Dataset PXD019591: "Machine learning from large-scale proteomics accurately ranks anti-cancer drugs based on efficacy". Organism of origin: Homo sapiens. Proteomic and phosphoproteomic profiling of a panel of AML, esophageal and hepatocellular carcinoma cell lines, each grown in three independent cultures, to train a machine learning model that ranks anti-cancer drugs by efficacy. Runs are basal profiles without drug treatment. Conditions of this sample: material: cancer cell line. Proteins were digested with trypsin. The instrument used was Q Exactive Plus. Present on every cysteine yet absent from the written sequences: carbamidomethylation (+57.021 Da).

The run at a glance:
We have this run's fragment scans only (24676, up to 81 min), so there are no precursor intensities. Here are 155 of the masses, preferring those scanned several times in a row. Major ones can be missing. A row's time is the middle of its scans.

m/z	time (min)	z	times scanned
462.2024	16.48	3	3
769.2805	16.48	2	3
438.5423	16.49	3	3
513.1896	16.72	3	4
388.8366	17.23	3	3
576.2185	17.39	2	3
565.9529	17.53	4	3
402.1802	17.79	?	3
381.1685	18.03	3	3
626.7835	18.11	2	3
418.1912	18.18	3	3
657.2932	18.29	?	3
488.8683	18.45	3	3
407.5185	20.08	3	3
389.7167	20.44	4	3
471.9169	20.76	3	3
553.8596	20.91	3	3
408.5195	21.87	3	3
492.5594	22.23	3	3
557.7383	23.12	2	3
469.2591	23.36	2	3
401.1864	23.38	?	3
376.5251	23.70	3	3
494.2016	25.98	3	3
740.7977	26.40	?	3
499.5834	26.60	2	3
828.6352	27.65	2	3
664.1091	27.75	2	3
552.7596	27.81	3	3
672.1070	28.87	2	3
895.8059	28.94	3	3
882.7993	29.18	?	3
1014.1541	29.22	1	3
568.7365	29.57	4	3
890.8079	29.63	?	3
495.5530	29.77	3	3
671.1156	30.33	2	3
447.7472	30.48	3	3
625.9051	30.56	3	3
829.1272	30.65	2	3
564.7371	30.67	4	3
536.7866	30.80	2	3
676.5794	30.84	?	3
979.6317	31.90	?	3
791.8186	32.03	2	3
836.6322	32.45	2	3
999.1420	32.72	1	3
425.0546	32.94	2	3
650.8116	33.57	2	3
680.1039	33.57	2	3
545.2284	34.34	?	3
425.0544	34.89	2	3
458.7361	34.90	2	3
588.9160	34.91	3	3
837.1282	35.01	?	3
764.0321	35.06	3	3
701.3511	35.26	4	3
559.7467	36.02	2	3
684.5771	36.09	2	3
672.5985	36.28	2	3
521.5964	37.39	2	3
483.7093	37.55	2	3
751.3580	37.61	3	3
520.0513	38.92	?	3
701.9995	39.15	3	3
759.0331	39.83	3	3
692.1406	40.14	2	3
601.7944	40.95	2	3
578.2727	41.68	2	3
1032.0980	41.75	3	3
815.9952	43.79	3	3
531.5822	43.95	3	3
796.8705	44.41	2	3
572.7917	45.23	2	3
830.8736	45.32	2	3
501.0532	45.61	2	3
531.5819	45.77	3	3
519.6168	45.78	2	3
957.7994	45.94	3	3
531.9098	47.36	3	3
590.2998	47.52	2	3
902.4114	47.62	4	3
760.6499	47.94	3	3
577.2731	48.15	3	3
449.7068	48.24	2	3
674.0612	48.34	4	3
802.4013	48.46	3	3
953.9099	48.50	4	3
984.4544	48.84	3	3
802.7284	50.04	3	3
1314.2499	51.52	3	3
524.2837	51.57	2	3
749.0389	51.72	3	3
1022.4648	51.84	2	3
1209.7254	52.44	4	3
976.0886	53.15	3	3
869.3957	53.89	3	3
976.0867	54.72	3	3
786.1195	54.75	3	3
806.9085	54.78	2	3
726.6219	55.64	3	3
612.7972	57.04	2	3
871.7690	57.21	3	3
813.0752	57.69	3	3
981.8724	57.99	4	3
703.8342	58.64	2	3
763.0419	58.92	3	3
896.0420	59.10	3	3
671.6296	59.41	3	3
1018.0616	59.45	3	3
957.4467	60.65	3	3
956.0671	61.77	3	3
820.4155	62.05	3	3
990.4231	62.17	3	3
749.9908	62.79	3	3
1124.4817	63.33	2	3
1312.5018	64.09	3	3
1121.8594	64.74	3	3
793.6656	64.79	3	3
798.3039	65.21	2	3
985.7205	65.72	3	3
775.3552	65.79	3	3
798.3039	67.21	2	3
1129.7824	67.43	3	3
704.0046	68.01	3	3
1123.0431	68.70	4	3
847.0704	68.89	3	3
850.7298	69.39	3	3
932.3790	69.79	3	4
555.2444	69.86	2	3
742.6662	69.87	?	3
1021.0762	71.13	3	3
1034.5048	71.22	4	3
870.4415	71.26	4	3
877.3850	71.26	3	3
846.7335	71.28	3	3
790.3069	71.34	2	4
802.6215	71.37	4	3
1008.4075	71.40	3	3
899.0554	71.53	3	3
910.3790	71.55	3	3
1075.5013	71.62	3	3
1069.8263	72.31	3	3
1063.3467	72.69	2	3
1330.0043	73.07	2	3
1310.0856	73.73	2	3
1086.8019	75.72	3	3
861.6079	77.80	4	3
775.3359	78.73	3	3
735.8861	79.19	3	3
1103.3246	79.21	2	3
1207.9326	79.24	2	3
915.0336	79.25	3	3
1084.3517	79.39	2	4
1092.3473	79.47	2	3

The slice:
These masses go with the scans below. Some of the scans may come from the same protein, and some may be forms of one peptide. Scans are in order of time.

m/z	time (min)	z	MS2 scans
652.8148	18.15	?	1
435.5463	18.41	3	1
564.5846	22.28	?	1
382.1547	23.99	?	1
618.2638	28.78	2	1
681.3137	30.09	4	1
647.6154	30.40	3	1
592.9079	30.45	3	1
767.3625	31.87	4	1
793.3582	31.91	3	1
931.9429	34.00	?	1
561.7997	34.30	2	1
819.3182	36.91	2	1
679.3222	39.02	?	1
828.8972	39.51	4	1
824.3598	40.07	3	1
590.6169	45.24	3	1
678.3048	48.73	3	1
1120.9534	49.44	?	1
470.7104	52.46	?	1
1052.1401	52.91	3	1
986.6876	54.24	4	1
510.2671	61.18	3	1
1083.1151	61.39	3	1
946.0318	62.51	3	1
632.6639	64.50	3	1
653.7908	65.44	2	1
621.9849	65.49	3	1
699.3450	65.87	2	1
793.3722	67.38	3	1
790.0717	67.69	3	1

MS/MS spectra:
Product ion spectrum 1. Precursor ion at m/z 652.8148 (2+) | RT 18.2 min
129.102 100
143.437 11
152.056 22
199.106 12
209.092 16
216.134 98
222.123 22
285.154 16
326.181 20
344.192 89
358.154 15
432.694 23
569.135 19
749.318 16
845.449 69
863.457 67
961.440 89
Marked peaks:
129.102	y1-H2O
199.106	b2-NH3
216.134	b2
326.181	b3-H2O
344.192	b3
432.694	y8²⁺
749.318	y7-H2O
863.457	y9-H3PO4
961.440	y9
Possible peptides:
1. SKQPPPASS[Phospho]PTK 0.45
2. SKQPPPAS[Phospho]SPTK 0.30
3. SKQPPPASSPT[Phospho]K 0.20
The doubt is over which residue is modified.
Source protein: Beta/gamma crystallin domain-containing protein 1 (CRYBG1, Q9Y4K1)

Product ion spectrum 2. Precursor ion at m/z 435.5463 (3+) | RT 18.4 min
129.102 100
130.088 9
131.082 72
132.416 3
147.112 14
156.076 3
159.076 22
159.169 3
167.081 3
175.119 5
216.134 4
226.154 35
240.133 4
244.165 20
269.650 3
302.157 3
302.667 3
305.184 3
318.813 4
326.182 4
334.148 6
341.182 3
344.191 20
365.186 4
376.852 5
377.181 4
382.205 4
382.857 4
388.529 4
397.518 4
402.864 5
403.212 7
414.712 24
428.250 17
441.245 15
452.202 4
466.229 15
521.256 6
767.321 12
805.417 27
Marked peaks:
129.102	y1-H2O
130.088	y1-NH3
147.112	y1
216.134	b2
269.650	b5²⁺
326.182	b3-H2O
344.191	b3
441.245	b4
767.321	y7
Possible peptides:
1. SKQPPPASS[Phospho]PTK 0.65
2. SKQPPPAS[Phospho]SPTK 0.20
The doubt is over which residue is modified.
Source protein: Beta/gamma crystallin domain-containing protein 1 (CRYBG1, Q9Y4K1)

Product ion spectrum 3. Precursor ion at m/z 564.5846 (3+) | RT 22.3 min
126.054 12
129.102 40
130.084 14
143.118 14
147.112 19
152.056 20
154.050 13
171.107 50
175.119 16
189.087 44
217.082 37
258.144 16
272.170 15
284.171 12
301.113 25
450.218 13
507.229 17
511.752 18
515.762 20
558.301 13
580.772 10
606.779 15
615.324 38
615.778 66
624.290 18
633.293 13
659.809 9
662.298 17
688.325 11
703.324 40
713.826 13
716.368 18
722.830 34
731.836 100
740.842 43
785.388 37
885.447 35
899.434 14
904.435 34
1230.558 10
Marked peaks:
129.102	y1-H2O
130.084	y1-NH3
143.118	a2
147.112	y1
258.144	b3
284.171	y2
511.752	y9²⁺
633.293	y12-H3PO4²⁺
740.842	y15-H3PO4²⁺
885.447	y8
Possible peptides:
1. LGSAS[Phospho]SSHGSIQESHK 0.40
2. LGSASS[Phospho]SHGSIQESHK 0.30
3. LGSASSS[Phospho]HGSIQESHK 0.20
The doubt is over which residue is modified.
Source protein: Calcium/calmodulin-dependent protein kinase type IV (CAMK4, Q16566)

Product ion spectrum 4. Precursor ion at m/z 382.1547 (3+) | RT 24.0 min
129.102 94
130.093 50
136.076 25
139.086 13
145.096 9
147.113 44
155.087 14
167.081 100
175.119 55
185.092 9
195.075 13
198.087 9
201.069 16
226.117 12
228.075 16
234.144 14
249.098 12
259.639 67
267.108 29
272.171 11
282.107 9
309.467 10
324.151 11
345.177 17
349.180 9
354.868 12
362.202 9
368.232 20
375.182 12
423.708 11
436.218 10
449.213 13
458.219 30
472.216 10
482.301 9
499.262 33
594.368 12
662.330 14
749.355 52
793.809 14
Marked peaks:
129.102	y1-H2O
136.076	immonium Y
147.113	y1
201.069	b2-H3PO4
234.144	y2
345.177	y3-NH3
362.202	y3
375.182	y6²⁺
423.708	y7²⁺
458.219	y8-H3PO4²⁺
499.262	y4
662.330	y5
749.355	y6
Possible peptides:
1. MS[Phospho]PSYHQSK 0.99
Source protein: Vacuolar protein sorting-associated protein 8 homolog (VPS8, Q8N3P4)

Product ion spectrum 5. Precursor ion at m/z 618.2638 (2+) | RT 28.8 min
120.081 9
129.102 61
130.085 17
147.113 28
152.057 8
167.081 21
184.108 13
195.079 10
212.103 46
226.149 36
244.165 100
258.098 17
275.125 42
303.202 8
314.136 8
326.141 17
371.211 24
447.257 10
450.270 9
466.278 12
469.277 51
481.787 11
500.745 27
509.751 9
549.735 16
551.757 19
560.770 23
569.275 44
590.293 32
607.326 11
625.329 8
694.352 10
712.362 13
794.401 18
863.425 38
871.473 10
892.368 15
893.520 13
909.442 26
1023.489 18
Marked peaks:
120.081	immonium F
129.102	y1-H2O
130.085	y1-NH3
147.113	y1
275.125	b2
303.202	y3
450.270	y4
500.745	y9-H3PO4²⁺
549.735	y9²⁺
569.275	prec-H3PO4²⁺
794.401	y7
863.425	y8-H3PO4
892.368	b8-H3PO4
Possible peptides:
1. HHS[Phospho]ETNFGVK 0.95
Source protein: NHS-like protein 2 (NHSL2, Q5HYW2)

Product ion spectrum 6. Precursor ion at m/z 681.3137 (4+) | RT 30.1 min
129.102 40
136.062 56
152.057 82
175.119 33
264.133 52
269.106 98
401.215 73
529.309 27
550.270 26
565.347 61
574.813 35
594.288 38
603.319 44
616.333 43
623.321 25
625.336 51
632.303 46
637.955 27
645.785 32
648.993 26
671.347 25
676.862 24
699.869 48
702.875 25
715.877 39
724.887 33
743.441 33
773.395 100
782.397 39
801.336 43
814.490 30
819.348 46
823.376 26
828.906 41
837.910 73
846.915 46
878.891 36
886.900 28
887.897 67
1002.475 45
Marked peaks:
175.119	y1
401.215	y3
529.309	y4
574.813	y10-H3PO4²⁺
625.336	y11-H3PO4²⁺
724.887	y13-H3PO4²⁺
743.441	y6
782.397	y14-H3PO4²⁺
801.336	b8-H2O
819.348	b8
846.915	y15-H3PO4²⁺
886.900	y15-H2O²⁺
Possible peptides:
1. SEKNEGSSIEDAQTS[Phospho]QHATLKPER 0.85
Source protein: CASP8-associated protein 2 (CASP8AP2, Q9UKL3)

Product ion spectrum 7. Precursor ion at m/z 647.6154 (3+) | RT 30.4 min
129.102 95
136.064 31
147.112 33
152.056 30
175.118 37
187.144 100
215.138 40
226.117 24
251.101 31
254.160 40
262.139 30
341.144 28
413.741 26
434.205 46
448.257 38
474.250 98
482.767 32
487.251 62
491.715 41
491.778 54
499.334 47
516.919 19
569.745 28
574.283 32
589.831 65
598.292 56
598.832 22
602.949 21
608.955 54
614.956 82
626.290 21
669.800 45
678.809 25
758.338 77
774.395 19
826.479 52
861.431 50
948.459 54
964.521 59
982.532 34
Marked peaks:
129.102	y1-H2O
147.112	y1
254.160	b2
262.139	y2
341.144	internal PQD
487.251	y4
491.715	b8-H3PO4²⁺
574.283	y5
614.956	prec-H3PO4³⁺
678.809	b12-H3PO4²⁺
758.338	b6-H3PO4
774.395	y7
861.431	y8
948.459	y9
Possible peptides:
1. RPQS[Phospho]FCHSSSISPQDK 0.99
Source protein: Arf-GAP with SH3 domain, ANK repeat and PH domain-containing protein 1 (ASAP1, Q9ULH1)

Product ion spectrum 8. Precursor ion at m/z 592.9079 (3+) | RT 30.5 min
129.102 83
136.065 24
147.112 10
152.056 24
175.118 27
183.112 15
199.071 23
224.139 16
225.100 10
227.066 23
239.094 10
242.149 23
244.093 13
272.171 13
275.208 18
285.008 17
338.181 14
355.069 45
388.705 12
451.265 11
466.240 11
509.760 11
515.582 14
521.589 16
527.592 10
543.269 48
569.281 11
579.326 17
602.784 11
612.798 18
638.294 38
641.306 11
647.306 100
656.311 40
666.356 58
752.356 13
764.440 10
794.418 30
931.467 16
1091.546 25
Marked peaks:
175.118	y1
338.181	y2
388.705	y6-H2O²⁺
451.265	y3
466.240	y7²⁺
509.760	y8²⁺
569.281	y9-H2O²⁺
579.326	y4
612.798	y10-H3PO4²⁺
656.311	y11-H3PO4²⁺
666.356	y5
794.418	y6
931.467	y7
Possible peptides:
1. S[Phospho]SLSS[Phospho]HSHQSQIYR 0.30
2. S[Phospho]SLSSHS[Phospho]HQSQIYR 0.30
3. SS[Phospho]LSSHS[Phospho]HQSQIYR 0.20
4. SS[Phospho]LSS[Phospho]HSHQSQIYR 0.15
The doubt is over which residue is modified.
Source protein: Protein transport protein Sec16A (SEC16A, O15027)

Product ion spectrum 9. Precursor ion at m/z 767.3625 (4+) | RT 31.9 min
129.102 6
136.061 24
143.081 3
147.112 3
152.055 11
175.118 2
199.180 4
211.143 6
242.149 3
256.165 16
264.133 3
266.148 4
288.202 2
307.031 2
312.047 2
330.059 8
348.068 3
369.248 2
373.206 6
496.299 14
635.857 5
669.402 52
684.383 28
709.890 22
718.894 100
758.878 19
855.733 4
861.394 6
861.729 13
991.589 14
Marked peaks:
129.102	y1-H2O
143.081	b2
147.112	y1
242.149	y4-H2O²⁺
256.165	b3
369.248	b4
373.206	y3
496.299	y9²⁺
991.589	y9
Possible peptides:
1. AALIQDQS[Phospho]EEEEEEEKHPPKPAKPEK 0.90
Source protein: ATP-binding cassette sub-family F member 1 (ABCF1, Q8NE71)

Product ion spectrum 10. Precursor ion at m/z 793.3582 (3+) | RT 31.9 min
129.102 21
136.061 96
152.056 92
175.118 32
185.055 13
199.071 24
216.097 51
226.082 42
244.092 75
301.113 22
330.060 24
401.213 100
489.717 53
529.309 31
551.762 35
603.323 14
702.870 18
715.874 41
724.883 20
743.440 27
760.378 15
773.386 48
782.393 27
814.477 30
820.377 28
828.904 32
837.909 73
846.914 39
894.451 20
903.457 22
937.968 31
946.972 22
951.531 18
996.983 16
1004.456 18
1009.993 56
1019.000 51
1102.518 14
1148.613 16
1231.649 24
Against scan 6, this peptide measures about 344.17 Da lighter. The peaks in common include scan 6's y1, y3, y4 and y6.
Marked peaks:
175.118	y1
216.097	a2
226.082	b2-H2O
244.092	b2
301.113	b3
401.213	y3
529.309	y4
724.883	y13-H3PO4²⁺
743.440	y6
782.393	y14-H3PO4²⁺
814.477	y7
846.914	y15-H3PO4²⁺
903.457	y16-H3PO4²⁺
946.972	y17-H3PO4²⁺
951.531	y8
1019.000	y19-H3PO4²⁺
1148.613	y10-H3PO4
Possible peptides:
1. NEGSSIEDAQTS[Phospho]QHATLKPER 0.90
2. NEGSSIEDAQT[Phospho]SQHATLKPER 0.10
The doubt is over which residue is modified.
Source protein: CASP8-associated protein 2 (CASP8AP2, Q9UKL3)

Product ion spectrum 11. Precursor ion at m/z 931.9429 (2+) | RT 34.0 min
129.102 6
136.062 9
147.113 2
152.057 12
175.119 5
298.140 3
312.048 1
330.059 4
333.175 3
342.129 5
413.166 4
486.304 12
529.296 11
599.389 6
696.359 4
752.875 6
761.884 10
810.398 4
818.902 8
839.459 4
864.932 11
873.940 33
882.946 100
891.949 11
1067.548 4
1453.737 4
Marked peaks:
175.119	y1
486.304	y4
599.389	y5
761.884	y15-H3PO4²⁺
818.902	y16-H3PO4²⁺
839.459	y7-NH3
882.946	prec-H3PO4²⁺
1453.737	y14
Possible peptides:
1. KNS[Phospho]TGSGHSAQELPTIR 0.70
2. KNSTGSGHS[Phospho]AQELPTIR 0.10
The doubt is over which residue is modified.
Source protein: Unconventional prefoldin RPB5 interactor 1 (URI1, O94763), if the peptide is right

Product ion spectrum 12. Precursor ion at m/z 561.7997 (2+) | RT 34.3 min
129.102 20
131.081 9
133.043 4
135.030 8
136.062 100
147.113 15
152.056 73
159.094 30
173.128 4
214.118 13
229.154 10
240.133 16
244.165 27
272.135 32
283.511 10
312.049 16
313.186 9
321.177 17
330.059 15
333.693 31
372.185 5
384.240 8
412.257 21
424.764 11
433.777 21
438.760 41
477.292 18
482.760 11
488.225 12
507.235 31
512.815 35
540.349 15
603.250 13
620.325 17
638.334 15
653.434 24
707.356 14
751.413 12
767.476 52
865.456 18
Marked peaks:
129.102	y1-H2O
147.113	y1
240.133	b2-H2O
313.186	y3-H3PO4
372.185	b3
384.240	y7-H3PO4²⁺
412.257	y4-H3PO4
512.815	prec-H3PO4²⁺
653.434	y6-H3PO4
751.413	y6
767.476	y7-H3PO4
865.456	y7
Possible peptides:
1. KENKIVPS[Phospho]K 0.95
Source protein: Leptin receptor (LEPR, P48357)

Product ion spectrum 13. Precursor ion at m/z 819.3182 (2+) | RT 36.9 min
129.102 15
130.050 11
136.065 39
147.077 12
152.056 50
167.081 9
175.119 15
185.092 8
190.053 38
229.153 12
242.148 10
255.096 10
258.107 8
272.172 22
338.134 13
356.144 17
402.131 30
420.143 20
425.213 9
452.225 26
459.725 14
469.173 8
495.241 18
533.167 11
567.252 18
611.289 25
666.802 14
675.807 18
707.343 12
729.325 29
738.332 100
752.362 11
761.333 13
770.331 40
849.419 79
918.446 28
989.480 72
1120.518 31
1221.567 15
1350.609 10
Marked peaks:
175.119	y1
190.053	b1
255.096	b2-CH4SO
356.144	b3-CH4SO
402.131	b3-H2O
420.143	b3
425.213	y7²⁺
452.225	y3
459.725	y8-H3PO4²⁺
495.241	y9-H3PO4²⁺
533.167	b4-H2O
567.252	y4
611.289	y11-H3PO4²⁺
675.807	y12-H3PO4²⁺
752.362	y6
770.331	prec-H3PO4²⁺
849.419	y7
918.446	y8-H3PO4
989.480	y9-H3PO4
1120.518	y10-H3PO4
1221.567	y11-H3PO4
1350.609	y12-H3PO4
Possible peptides:
1. [Acetyl]-M[Oxidation]ETMAS[Phospho]PGKDNYR 0.99
Source protein: Importin subunit alpha-7 (KPNA6, O60684)

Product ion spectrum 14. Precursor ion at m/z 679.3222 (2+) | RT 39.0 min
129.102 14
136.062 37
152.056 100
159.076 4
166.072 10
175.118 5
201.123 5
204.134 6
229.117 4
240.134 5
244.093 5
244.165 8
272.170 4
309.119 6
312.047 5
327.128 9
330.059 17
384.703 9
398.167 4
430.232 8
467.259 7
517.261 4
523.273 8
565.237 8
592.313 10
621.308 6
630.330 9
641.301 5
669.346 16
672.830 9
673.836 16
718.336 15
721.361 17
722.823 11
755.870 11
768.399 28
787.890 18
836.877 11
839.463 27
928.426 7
Marked peaks:
129.102	y1-H2O
204.134	y2
430.232	b5
630.330	prec-H3PO4²⁺
669.346	y6
928.426	y9
Possible peptides:
1. LAGTSGSDKGLS[Phospho]GK 0.35
2. LAGTSGS[Phospho]DKGLSGK 0.20
The doubt is over which residue is modified.
Source protein: Thymocyte nuclear protein 1 (THYN1, Q9P016), if the peptide is right

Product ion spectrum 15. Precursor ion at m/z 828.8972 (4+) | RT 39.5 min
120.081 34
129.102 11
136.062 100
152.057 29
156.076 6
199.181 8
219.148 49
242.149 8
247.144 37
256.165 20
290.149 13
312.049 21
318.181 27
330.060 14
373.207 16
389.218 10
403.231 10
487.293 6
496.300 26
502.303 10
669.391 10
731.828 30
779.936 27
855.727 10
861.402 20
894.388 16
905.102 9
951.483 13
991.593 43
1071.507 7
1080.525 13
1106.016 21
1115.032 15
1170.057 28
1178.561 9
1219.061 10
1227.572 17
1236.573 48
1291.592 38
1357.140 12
Compared with scan 9, the neutral mass is about 246.14 Da heavier. Shared peaks include scan 9's y3, y9 and y9²⁺. Shifted by that mass: scan 9's b2 to 389.218 (b4 here), b3 to 502.303 (b5 here).
Marked peaks:
120.081	immonium F
129.102	y1-H2O
219.148	a2
242.149	y4-H2O²⁺
247.144	b2
256.165	internal AAL
290.149	internal FAA
318.181	b3
373.207	y3
389.218	b4
403.231	internal FAAL
487.293	y9-H2O²⁺
496.300	y9²⁺
502.303	b5
669.391	y6
951.483	y16²⁺
991.593	y9
1080.525	y18²⁺
1115.032	y19-H3PO4²⁺
1236.573	y21-H3PO4²⁺
1357.140	y23-H3PO4²⁺
Possible peptides:
1. VFAALIQDQS[Phospho]EEEEEEEKHPPKPAKPEK 0.90
Source protein: ATP-binding cassette sub-family F member 1 (ABCF1, Q8NE71)

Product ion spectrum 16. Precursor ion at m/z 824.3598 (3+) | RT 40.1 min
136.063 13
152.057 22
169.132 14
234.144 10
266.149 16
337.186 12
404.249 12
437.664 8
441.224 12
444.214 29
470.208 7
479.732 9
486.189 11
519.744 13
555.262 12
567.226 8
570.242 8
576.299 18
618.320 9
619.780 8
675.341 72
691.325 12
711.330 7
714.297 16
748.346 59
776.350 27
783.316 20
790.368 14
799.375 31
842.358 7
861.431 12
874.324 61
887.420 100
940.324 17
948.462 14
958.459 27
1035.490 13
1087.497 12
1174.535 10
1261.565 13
Marked peaks:
266.149	internal PPA
337.186	internal PPAA
437.664	b7²⁺
444.214	y9²⁺
479.732	y10²⁺
486.189	b8²⁺
567.226	b5
570.242	b10²⁺
618.320	y6
675.341	y7
714.297	b6
776.350	b7-H3PO4
790.368	y8
799.375	y17²⁺
874.324	b7
887.420	y9
958.459	y10
1087.497	y11
1174.535	y12
1261.565	y13
Possible peptides:
1. RAS[Phospho]TAFCPPAASSEAPDGPSSTAR 0.70
2. RAST[Phospho]AFCPPAASSEAPDGPSSTAR 0.25
The doubt is over which residue is modified.
Source protein: Membrane-associated phosphatidylinositol transfer protein 1 (PITPNM1, O00562)

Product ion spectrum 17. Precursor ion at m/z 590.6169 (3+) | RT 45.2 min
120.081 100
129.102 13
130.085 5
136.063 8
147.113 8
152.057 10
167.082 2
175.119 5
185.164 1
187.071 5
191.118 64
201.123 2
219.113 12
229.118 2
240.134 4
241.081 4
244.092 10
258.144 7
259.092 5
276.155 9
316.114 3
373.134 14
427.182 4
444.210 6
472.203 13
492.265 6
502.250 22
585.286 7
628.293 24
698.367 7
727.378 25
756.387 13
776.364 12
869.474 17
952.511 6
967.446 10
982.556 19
Marked peaks:
120.081	immonium F
129.102	y1-H2O
130.085	y1-NH3
147.113	y1
187.071	internal GE
191.118	a2
201.123	internal EV-CO
219.113	b2
229.118	internal EV
241.081	internal EE-H2O
244.092	internal GGE
258.144	y2-H2O
259.092	internal EE
276.155	y2
316.114	internal GEE
373.134	internal GGEE
502.250	y4
628.293	y6-H3PO4
727.378	y14-H3PO4²⁺
756.387	y7-H3PO4
776.364	y14²⁺
869.474	y8-H3PO4
967.446	y8
982.556	y9-H3PO4
Possible peptides:
1. AFGGEEVILKGS[Phospho]PEEK 0.99
Source protein: Zinc finger protein 318 (ZNF318, Q5VUA4)

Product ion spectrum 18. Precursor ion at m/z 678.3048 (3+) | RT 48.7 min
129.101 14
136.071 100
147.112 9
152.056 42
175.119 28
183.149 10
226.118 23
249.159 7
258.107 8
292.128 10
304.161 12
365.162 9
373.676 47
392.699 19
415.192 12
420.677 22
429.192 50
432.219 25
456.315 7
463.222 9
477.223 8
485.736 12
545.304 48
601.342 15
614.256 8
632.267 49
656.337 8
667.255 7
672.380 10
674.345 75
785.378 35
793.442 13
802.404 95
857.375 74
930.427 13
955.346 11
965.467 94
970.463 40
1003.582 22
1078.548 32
Marked peaks:
175.119	y1
226.118	internal PQ
258.107	internal QE
292.128	internal YQ
304.161	y2
365.162	b7-H3PO4²⁺
392.699	y6-H2O²⁺
415.192	y3-NH3
429.192	b8-H3PO4²⁺
432.219	y3
485.736	b9-H3PO4²⁺
545.304	y4
632.267	b6-H3PO4
656.337	y5-H2O
674.345	y5
785.378	y6-NH3
802.404	y6
857.375	b8-H3PO4
955.346	b8
965.467	y7
970.463	b9-H3PO4
1078.548	y8
Possible peptides:
1. GS[Phospho]FKDDPQLYQEIQER 0.99
Source protein: Rho guanine nucleotide exchange factor 16 (ARHGEF16, Q5VV41)

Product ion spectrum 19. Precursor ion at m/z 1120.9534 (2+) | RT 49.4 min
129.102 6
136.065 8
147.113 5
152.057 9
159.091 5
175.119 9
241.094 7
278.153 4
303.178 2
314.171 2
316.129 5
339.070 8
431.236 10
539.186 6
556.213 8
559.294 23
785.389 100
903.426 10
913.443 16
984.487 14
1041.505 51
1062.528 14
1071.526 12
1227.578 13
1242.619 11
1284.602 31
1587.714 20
Marked peaks:
159.091	immonium W
175.119	y1
241.094	b3-H3PO4
303.178	y2
316.129	internal WE
339.070	b3
431.236	y4
556.213	b5-H3PO4
559.294	y6
785.389	y8
913.443	y9
984.487	y10
1041.505	y11
1227.578	y12
1284.602	y13
1587.714	y16
Possible peptides:
1. S[Phospho]GNWESSEGWGAQPEGAGAQR 0.99
Source protein: Sorting nexin-9 (SNX9, Q9Y5X1)

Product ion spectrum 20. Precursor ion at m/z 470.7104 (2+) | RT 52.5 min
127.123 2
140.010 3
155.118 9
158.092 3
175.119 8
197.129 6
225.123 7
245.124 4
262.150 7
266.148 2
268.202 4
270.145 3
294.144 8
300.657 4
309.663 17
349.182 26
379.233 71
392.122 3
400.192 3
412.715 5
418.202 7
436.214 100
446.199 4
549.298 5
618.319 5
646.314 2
Marked peaks:
158.092	y1-NH3
175.119	y1
197.129	a2
225.123	b2
245.124	y2-NH3
262.150	y2
266.148	y5-H2O²⁺
294.144	b3-H3PO4
309.663	y6-H3PO4²⁺
349.182	y3
392.122	b3
418.202	y4-H2O
436.214	y4
549.298	y5
618.319	y6-H3PO4
Possible peptides:
1. [Gln->pyro-Glu]-QLS[Phospho]LSSSR 0.99
Source protein: LIM domain-containing protein 1 (LIMD1, Q9UGP4)

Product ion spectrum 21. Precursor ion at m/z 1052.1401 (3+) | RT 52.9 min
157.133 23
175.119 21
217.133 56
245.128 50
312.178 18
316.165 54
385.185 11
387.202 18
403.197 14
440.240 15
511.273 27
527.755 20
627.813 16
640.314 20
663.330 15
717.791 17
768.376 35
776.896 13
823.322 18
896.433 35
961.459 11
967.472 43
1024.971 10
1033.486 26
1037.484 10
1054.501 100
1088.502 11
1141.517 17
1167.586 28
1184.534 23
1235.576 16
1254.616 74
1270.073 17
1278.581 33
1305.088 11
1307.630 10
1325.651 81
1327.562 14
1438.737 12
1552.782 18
Marked peaks:
157.133	a2
175.119	y1
217.133	internal PF-CO
245.128	internal PF
312.178	y2
316.165	internal PFA
403.197	internal PFAS
440.240	y3
511.273	y4
527.755	y9²⁺
627.813	y11²⁺
640.314	y5
663.330	y12²⁺
768.376	y6
776.896	y14²⁺
896.433	y7
961.459	y18-H3PO4²⁺
967.472	y8
1033.486	y20-H3PO4²⁺
1037.484	y9-NH3
1054.501	y9
1141.517	y22-H3PO4²⁺
1167.586	y10
1254.616	y11
1325.651	y12
1438.737	y13
1552.782	y14
Possible peptides:
1. ALPFASTSSEGSNS[Phospho]ADNIASLSAQQEAQHR 0.85
2. ALPFASTSSEGS[Phospho]NSADNIASLSAQQEAQHR 0.10
The doubt is over which residue is modified.
Source protein: NHS-like protein 2 (NHSL2, Q5HYW2)

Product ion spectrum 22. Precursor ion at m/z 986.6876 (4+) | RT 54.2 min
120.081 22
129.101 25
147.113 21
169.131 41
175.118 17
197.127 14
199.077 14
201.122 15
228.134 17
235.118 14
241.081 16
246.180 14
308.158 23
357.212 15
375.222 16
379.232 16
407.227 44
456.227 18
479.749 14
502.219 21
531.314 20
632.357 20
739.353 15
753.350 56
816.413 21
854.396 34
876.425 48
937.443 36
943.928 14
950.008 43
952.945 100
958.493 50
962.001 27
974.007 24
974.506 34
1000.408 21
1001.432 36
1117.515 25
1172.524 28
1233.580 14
Marked peaks:
120.081	immonium F
129.101	y1-H2O
147.113	y1
308.158	b3
379.232	a4
407.227	b4
456.227	internal PVMQ
739.353	y13²⁺
753.350	y6
854.396	y7
952.945	y18-H3PO4²⁺
1117.515	y22-H3PO4²⁺
Possible peptides:
1. [Gln->pyro-Glu]-QVPVMQGTGM[Oxidation]QGASIQGGSQPGGFS[Phospho]PGQNQVTPQDHEK 0.60
Source protein: Cleavage stimulation factor subunit 2 (CSTF2, P33240), if the peptide is right

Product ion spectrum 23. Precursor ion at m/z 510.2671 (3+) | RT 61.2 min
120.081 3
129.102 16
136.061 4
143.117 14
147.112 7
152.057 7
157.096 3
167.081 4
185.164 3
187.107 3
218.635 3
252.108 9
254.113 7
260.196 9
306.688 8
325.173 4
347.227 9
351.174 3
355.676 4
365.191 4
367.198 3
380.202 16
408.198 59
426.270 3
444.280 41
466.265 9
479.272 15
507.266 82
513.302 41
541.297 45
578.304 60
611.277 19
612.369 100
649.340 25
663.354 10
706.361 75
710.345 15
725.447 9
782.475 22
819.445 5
Marked peaks: nothing assigned
Possible peptides: none found

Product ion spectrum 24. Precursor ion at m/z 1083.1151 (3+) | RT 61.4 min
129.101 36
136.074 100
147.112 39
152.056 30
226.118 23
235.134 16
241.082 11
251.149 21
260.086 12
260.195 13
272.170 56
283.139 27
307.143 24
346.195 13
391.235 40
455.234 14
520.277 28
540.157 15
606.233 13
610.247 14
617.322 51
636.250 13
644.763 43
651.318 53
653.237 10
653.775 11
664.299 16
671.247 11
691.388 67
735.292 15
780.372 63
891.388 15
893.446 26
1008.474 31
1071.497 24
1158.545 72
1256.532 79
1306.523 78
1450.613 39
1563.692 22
Marked peaks:
129.101	y1-H2O
136.074	immonium Y
147.112	y1
251.149	b2
260.195	y2
391.235	y3
520.277	y4
610.247	b11-H2O²⁺
651.318	y5
664.299	b6
735.292	b13-H2O²⁺
893.446	y7
1008.474	y8
1306.523	b12-H2O
1450.613	y12-H3PO4
1563.692	y13-H3PO4
Possible peptides:
1. HLSPNDNENDTSYVIES[Phospho]DEDLEMEMLK 0.35
2. HLS[Phospho]PNDNENDTSYVIESDEDLEMEMLK 0.35
3. HLSPNDNENDT[Phospho]SYVIESDEDLEMEMLK 0.15
The doubt is over which residue is modified.
Source protein: Bifunctional 3'-5' exonuclease/ATP-dependent helicase WRN (WRN, Q14191)

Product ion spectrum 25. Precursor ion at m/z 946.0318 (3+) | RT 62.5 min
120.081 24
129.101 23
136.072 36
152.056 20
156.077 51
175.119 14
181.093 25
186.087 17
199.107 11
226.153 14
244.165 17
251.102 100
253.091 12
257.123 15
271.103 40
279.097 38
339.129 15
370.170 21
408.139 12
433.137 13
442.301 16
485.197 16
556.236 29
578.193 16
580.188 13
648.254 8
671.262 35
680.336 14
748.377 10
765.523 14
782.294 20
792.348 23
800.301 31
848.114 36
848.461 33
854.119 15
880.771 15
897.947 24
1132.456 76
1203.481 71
Marked peaks:
120.081	immonium F
156.077	y1
186.087	internal GQ
199.107	internal PT
251.102	a2
253.091	y2-H2O
257.123	internal AGQ
271.103	y2
279.097	b2
370.170	y3
408.139	b3
433.137	internal EDGM
485.197	y4
556.236	y5
580.188	b5
671.262	y6
782.294	y7-H2O
792.348	y15-H3PO4²⁺
800.301	y7
1132.456	y10
1203.481	y11
Possible peptides:
1. DYEDGMEVDTT[Phospho]PTVAGQFEDADVDH 0.85
2. DYEDGMEVDTTPT[Phospho]VAGQFEDADVDH 0.05
The doubt is over which residue is modified.
Source protein: Methylosome subunit pICln (CLNS1A, P54105)

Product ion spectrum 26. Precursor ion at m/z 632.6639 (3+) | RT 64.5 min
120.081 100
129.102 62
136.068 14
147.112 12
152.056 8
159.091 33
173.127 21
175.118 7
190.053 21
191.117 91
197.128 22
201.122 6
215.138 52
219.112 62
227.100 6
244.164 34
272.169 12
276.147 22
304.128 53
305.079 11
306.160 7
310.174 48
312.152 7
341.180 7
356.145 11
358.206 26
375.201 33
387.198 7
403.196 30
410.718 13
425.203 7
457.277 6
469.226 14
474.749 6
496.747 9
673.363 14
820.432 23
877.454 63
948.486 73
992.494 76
Marked peaks:
129.102	y1-H2O
147.112	y1
244.164	y2
306.160	b6²⁺
410.718	y8²⁺
474.749	b9²⁺
820.432	y8
948.486	b9
Possible peptides:
1. LHSSVSIHSQPSGHTPPK 0.60
Source protein: Mucin-16 (MUC16, Q8WXI7), if the peptide is right

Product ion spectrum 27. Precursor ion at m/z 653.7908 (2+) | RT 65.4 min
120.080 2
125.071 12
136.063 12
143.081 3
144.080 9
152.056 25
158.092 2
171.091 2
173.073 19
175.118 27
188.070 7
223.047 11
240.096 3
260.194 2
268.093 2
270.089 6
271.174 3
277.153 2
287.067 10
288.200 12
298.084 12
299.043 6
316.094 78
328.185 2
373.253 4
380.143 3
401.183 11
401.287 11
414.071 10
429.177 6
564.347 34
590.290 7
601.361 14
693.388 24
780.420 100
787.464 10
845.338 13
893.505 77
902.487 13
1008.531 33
Marked peaks:
158.092	y1-NH3
175.118	y1
271.174	y2-NH3
277.153	internal YI
288.200	y2
299.043	b2
316.094	b3-H3PO4
380.143	internal SEY
401.287	y3
414.071	b3
429.177	b4-H3PO4
564.347	y4
693.388	y5
780.420	y6
893.505	y7
1008.531	y8
Possible peptides:
1. S[Phospho]MDLSEYIIR 0.99
Source protein: RNA cytidine acetyltransferase (NAT10, Q9H0A0)

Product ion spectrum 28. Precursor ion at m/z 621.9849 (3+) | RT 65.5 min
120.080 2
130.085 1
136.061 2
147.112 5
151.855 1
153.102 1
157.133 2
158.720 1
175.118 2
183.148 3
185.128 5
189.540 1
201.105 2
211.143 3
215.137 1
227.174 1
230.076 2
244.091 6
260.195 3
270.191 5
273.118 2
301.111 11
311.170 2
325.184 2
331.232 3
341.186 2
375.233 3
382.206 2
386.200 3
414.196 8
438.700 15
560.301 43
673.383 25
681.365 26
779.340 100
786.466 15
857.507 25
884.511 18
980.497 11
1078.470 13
Marked peaks:
130.085	y1-NH3
147.112	y1
157.133	internal AL-CO
185.128	internal AL
227.174	internal LL
230.076	internal GGD
244.091	internal EN
260.195	y2
270.191	b2
301.111	internal GGDA
331.232	y3
341.186	b6-H3PO4²⁺
438.700	b7²⁺
560.301	y6
673.383	y7
681.365	b6-H3PO4
779.340	b6
786.466	y8
857.507	y9
980.497	b9-H3PO4
1078.470	b9
Possible peptides:
1. RLS[Phospho]VENPMALLGGDALK 0.99
Source protein: Sal-like protein 3 (SALL3, Q9BXA9)

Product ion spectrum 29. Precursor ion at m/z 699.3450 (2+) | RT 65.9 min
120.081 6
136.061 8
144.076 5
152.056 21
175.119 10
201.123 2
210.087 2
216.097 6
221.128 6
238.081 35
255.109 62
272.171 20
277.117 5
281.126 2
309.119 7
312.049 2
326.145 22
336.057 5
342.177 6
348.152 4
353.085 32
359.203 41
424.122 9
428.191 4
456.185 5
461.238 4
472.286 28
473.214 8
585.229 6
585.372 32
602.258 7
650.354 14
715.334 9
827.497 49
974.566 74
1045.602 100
Marked peaks: nothing assigned
Possible peptides: none found

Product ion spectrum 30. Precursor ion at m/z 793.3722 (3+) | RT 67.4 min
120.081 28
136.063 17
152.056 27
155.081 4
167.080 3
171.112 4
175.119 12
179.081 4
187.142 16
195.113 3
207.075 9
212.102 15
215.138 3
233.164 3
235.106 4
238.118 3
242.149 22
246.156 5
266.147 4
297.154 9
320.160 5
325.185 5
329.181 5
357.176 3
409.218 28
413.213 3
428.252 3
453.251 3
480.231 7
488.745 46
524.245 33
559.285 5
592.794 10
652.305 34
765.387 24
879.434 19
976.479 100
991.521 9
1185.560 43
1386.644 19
Marked peaks:
120.081	immonium F
171.112	internal GL
175.119	y1
212.102	internal PN
235.106	internal FS
242.149	b3
246.156	y2
325.185	internal PNL
357.176	internal LQD
409.218	y3
480.231	y8-NH3²⁺
488.745	y8²⁺
524.245	y4
559.285	b6-H2O
652.305	y5
765.387	y6
879.434	y7
976.479	y8
Possible peptides:
1. AGLFSTSVLGGSS[Phospho]SAPNLQDYAR 0.25
2. AGLFSTSVLGGSSS[Phospho]APNLQDYAR 0.20
3. AGLFSTSVLGGS[Phospho]SSAPNLQDYAR 0.20
4. AGLFS[Phospho]TSVLGGSSSAPNLQDYAR 0.10
The doubt is over which residue is modified.
Source protein: Inositol hexakisphosphate and diphosphoinositol-pentakisphosphate kinase 2 (PPIP5K2, O43314), if the peptide is right

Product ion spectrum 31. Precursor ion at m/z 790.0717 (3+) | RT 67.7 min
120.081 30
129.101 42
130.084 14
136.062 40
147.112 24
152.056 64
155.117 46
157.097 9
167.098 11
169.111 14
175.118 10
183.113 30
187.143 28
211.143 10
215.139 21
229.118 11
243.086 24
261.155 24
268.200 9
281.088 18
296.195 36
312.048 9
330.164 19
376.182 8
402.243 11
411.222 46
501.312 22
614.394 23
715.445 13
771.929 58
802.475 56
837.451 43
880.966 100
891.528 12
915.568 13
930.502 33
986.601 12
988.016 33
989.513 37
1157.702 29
Marked peaks:
120.081	immonium F
129.101	y1-H2O
130.084	y1-NH3
147.112	y1
183.113	b2-H3PO4
187.143	y3²⁺
211.143	internal PL
229.118	internal LD
281.088	b2
296.195	b3-H3PO4
411.222	b4-H3PO4
771.929	y14²⁺
837.451	y15²⁺
880.966	y16²⁺
930.502	y17²⁺
988.016	y18²⁺
1157.702	y10
Possible peptides:
1. S[Phospho]ILDVSMGAQEPSRPLFSLIK 0.90
Source protein: Tumor necrosis factor alpha-induced protein 2 (TNFAIP2, Q03169)
Likely also present: KPLVIIAEDVDGEALSTLVLNR (3+), giving y1 175.118, y3 402.243, y4 501.312, y5 614.394, y6 715.445, y7 802.475, y9 986.601

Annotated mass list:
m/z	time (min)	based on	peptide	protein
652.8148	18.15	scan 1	SKQPPPASS[Phospho]PTK (site uncertain)	CRYBG1
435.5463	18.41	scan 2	SKQPPPASS[Phospho]PTK (site uncertain)	CRYBG1
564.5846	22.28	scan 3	LGSAS[Phospho]SSHGSIQESHK (site uncertain)	CAMK4
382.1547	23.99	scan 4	MS[Phospho]PSYHQSK	VPS8
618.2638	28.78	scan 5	HHS[Phospho]ETNFGVK	NHSL2
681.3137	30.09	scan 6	SEKNEGSSIEDAQTS[Phospho]QHATLKPER	CASP8AP2
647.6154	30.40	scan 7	RPQS[Phospho]FCHSSSISPQDK	ASAP1
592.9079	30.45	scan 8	S[Phospho]SLSS[Phospho]HSHQSQIYR (site uncertain)	SEC16A
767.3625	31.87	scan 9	AALIQDQS[Phospho]EEEEEEEKHPPKPAKPEK	ABCF1
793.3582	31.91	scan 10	NEGSSIEDAQTS[Phospho]QHATLKPER (site uncertain)	CASP8AP2
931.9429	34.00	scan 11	KNS[Phospho]TGSGHSAQELPTIR (uncertain)	URI1, if the peptide is right
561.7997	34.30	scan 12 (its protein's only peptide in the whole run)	KENKIVPS[Phospho]K	LEPR (rests on one peptide)
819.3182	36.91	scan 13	[Acetyl]-M[Oxidation]ETMAS[Phospho]PGKDNYR	KPNA6
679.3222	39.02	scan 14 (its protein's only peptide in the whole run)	LAGTSGSDKGLS[Phospho]GK (only a guess)	THYN1, if the peptide is right (rests on one peptide)
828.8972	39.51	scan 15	VFAALIQDQS[Phospho]EEEEEEEKHPPKPAKPEK	ABCF1
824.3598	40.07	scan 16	RAS[Phospho]TAFCPPAASSEAPDGPSSTAR (site uncertain)	PITPNM1
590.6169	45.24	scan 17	AFGGEEVILKGS[Phospho]PEEK	ZNF318
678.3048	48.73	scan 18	GS[Phospho]FKDDPQLYQEIQER	ARHGEF16
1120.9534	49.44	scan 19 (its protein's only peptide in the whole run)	S[Phospho]GNWESSEGWGAQPEGAGAQR	SNX9 (rests on one peptide)
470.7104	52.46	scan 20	[Gln->pyro-Glu]-QLS[Phospho]LSSSR	LIMD1
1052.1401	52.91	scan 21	ALPFASTSSEGSNS[Phospho]ADNIASLSAQQEAQHR (site uncertain)	NHSL2
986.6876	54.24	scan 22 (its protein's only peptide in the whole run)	[Gln->pyro-Glu]-QVPVMQGTGM[Oxidation]QGASIQGGSQPGGFS[Phospho]PGQNQVTPQDHEK (uncertain)	CSTF2, if the peptide is right (rests on one peptide)
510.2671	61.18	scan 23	unknown	-
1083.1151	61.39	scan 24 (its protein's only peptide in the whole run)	HLSPNDNENDTSYVIES[Phospho]DEDLEMEMLK (site uncertain)	WRN (rests on one peptide)
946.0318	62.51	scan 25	DYEDGMEVDTT[Phospho]PTVAGQFEDADVDH (site uncertain)	CLNS1A
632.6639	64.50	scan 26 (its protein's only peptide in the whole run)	LHSSVSIHSQPSGHTPPK (uncertain)	MUC16, if the peptide is right (rests on one peptide)
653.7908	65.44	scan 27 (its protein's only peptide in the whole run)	S[Phospho]MDLSEYIIR	NAT10 (rests on one peptide)
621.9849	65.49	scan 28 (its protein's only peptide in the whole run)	RLS[Phospho]VENPMALLGGDALK	SALL3 (rests on one peptide)
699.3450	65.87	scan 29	unknown	-
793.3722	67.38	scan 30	AGLFSTSVLGGSS[Phospho]SAPNLQDYAR (only a guess)	PPIP5K2, if the peptide is right
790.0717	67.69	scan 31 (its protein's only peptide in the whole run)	S[Phospho]ILDVSMGAQEPSRPLFSLIK	TNFAIP2 (rests on one peptide)

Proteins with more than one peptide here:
- Scans 5 and 21: 2 peptides of NHS-like protein 2 (NHSL2, Q5HYW2). These scans cover residues 523-552 and 799-808 of its 1225 residues.
- Scans 6 and 10: 2 peptides of CASP8-associated protein 2 (CASP8AP2, Q9UKL3). These scans cover residues 1264-1287 of its 1982 residues.
- Scans 9 and 15: 2 peptides of ATP-binding cassette sub-family F member 1 (ABCF1, Q8NE71). These scans cover residues 131-158 of its 845 residues.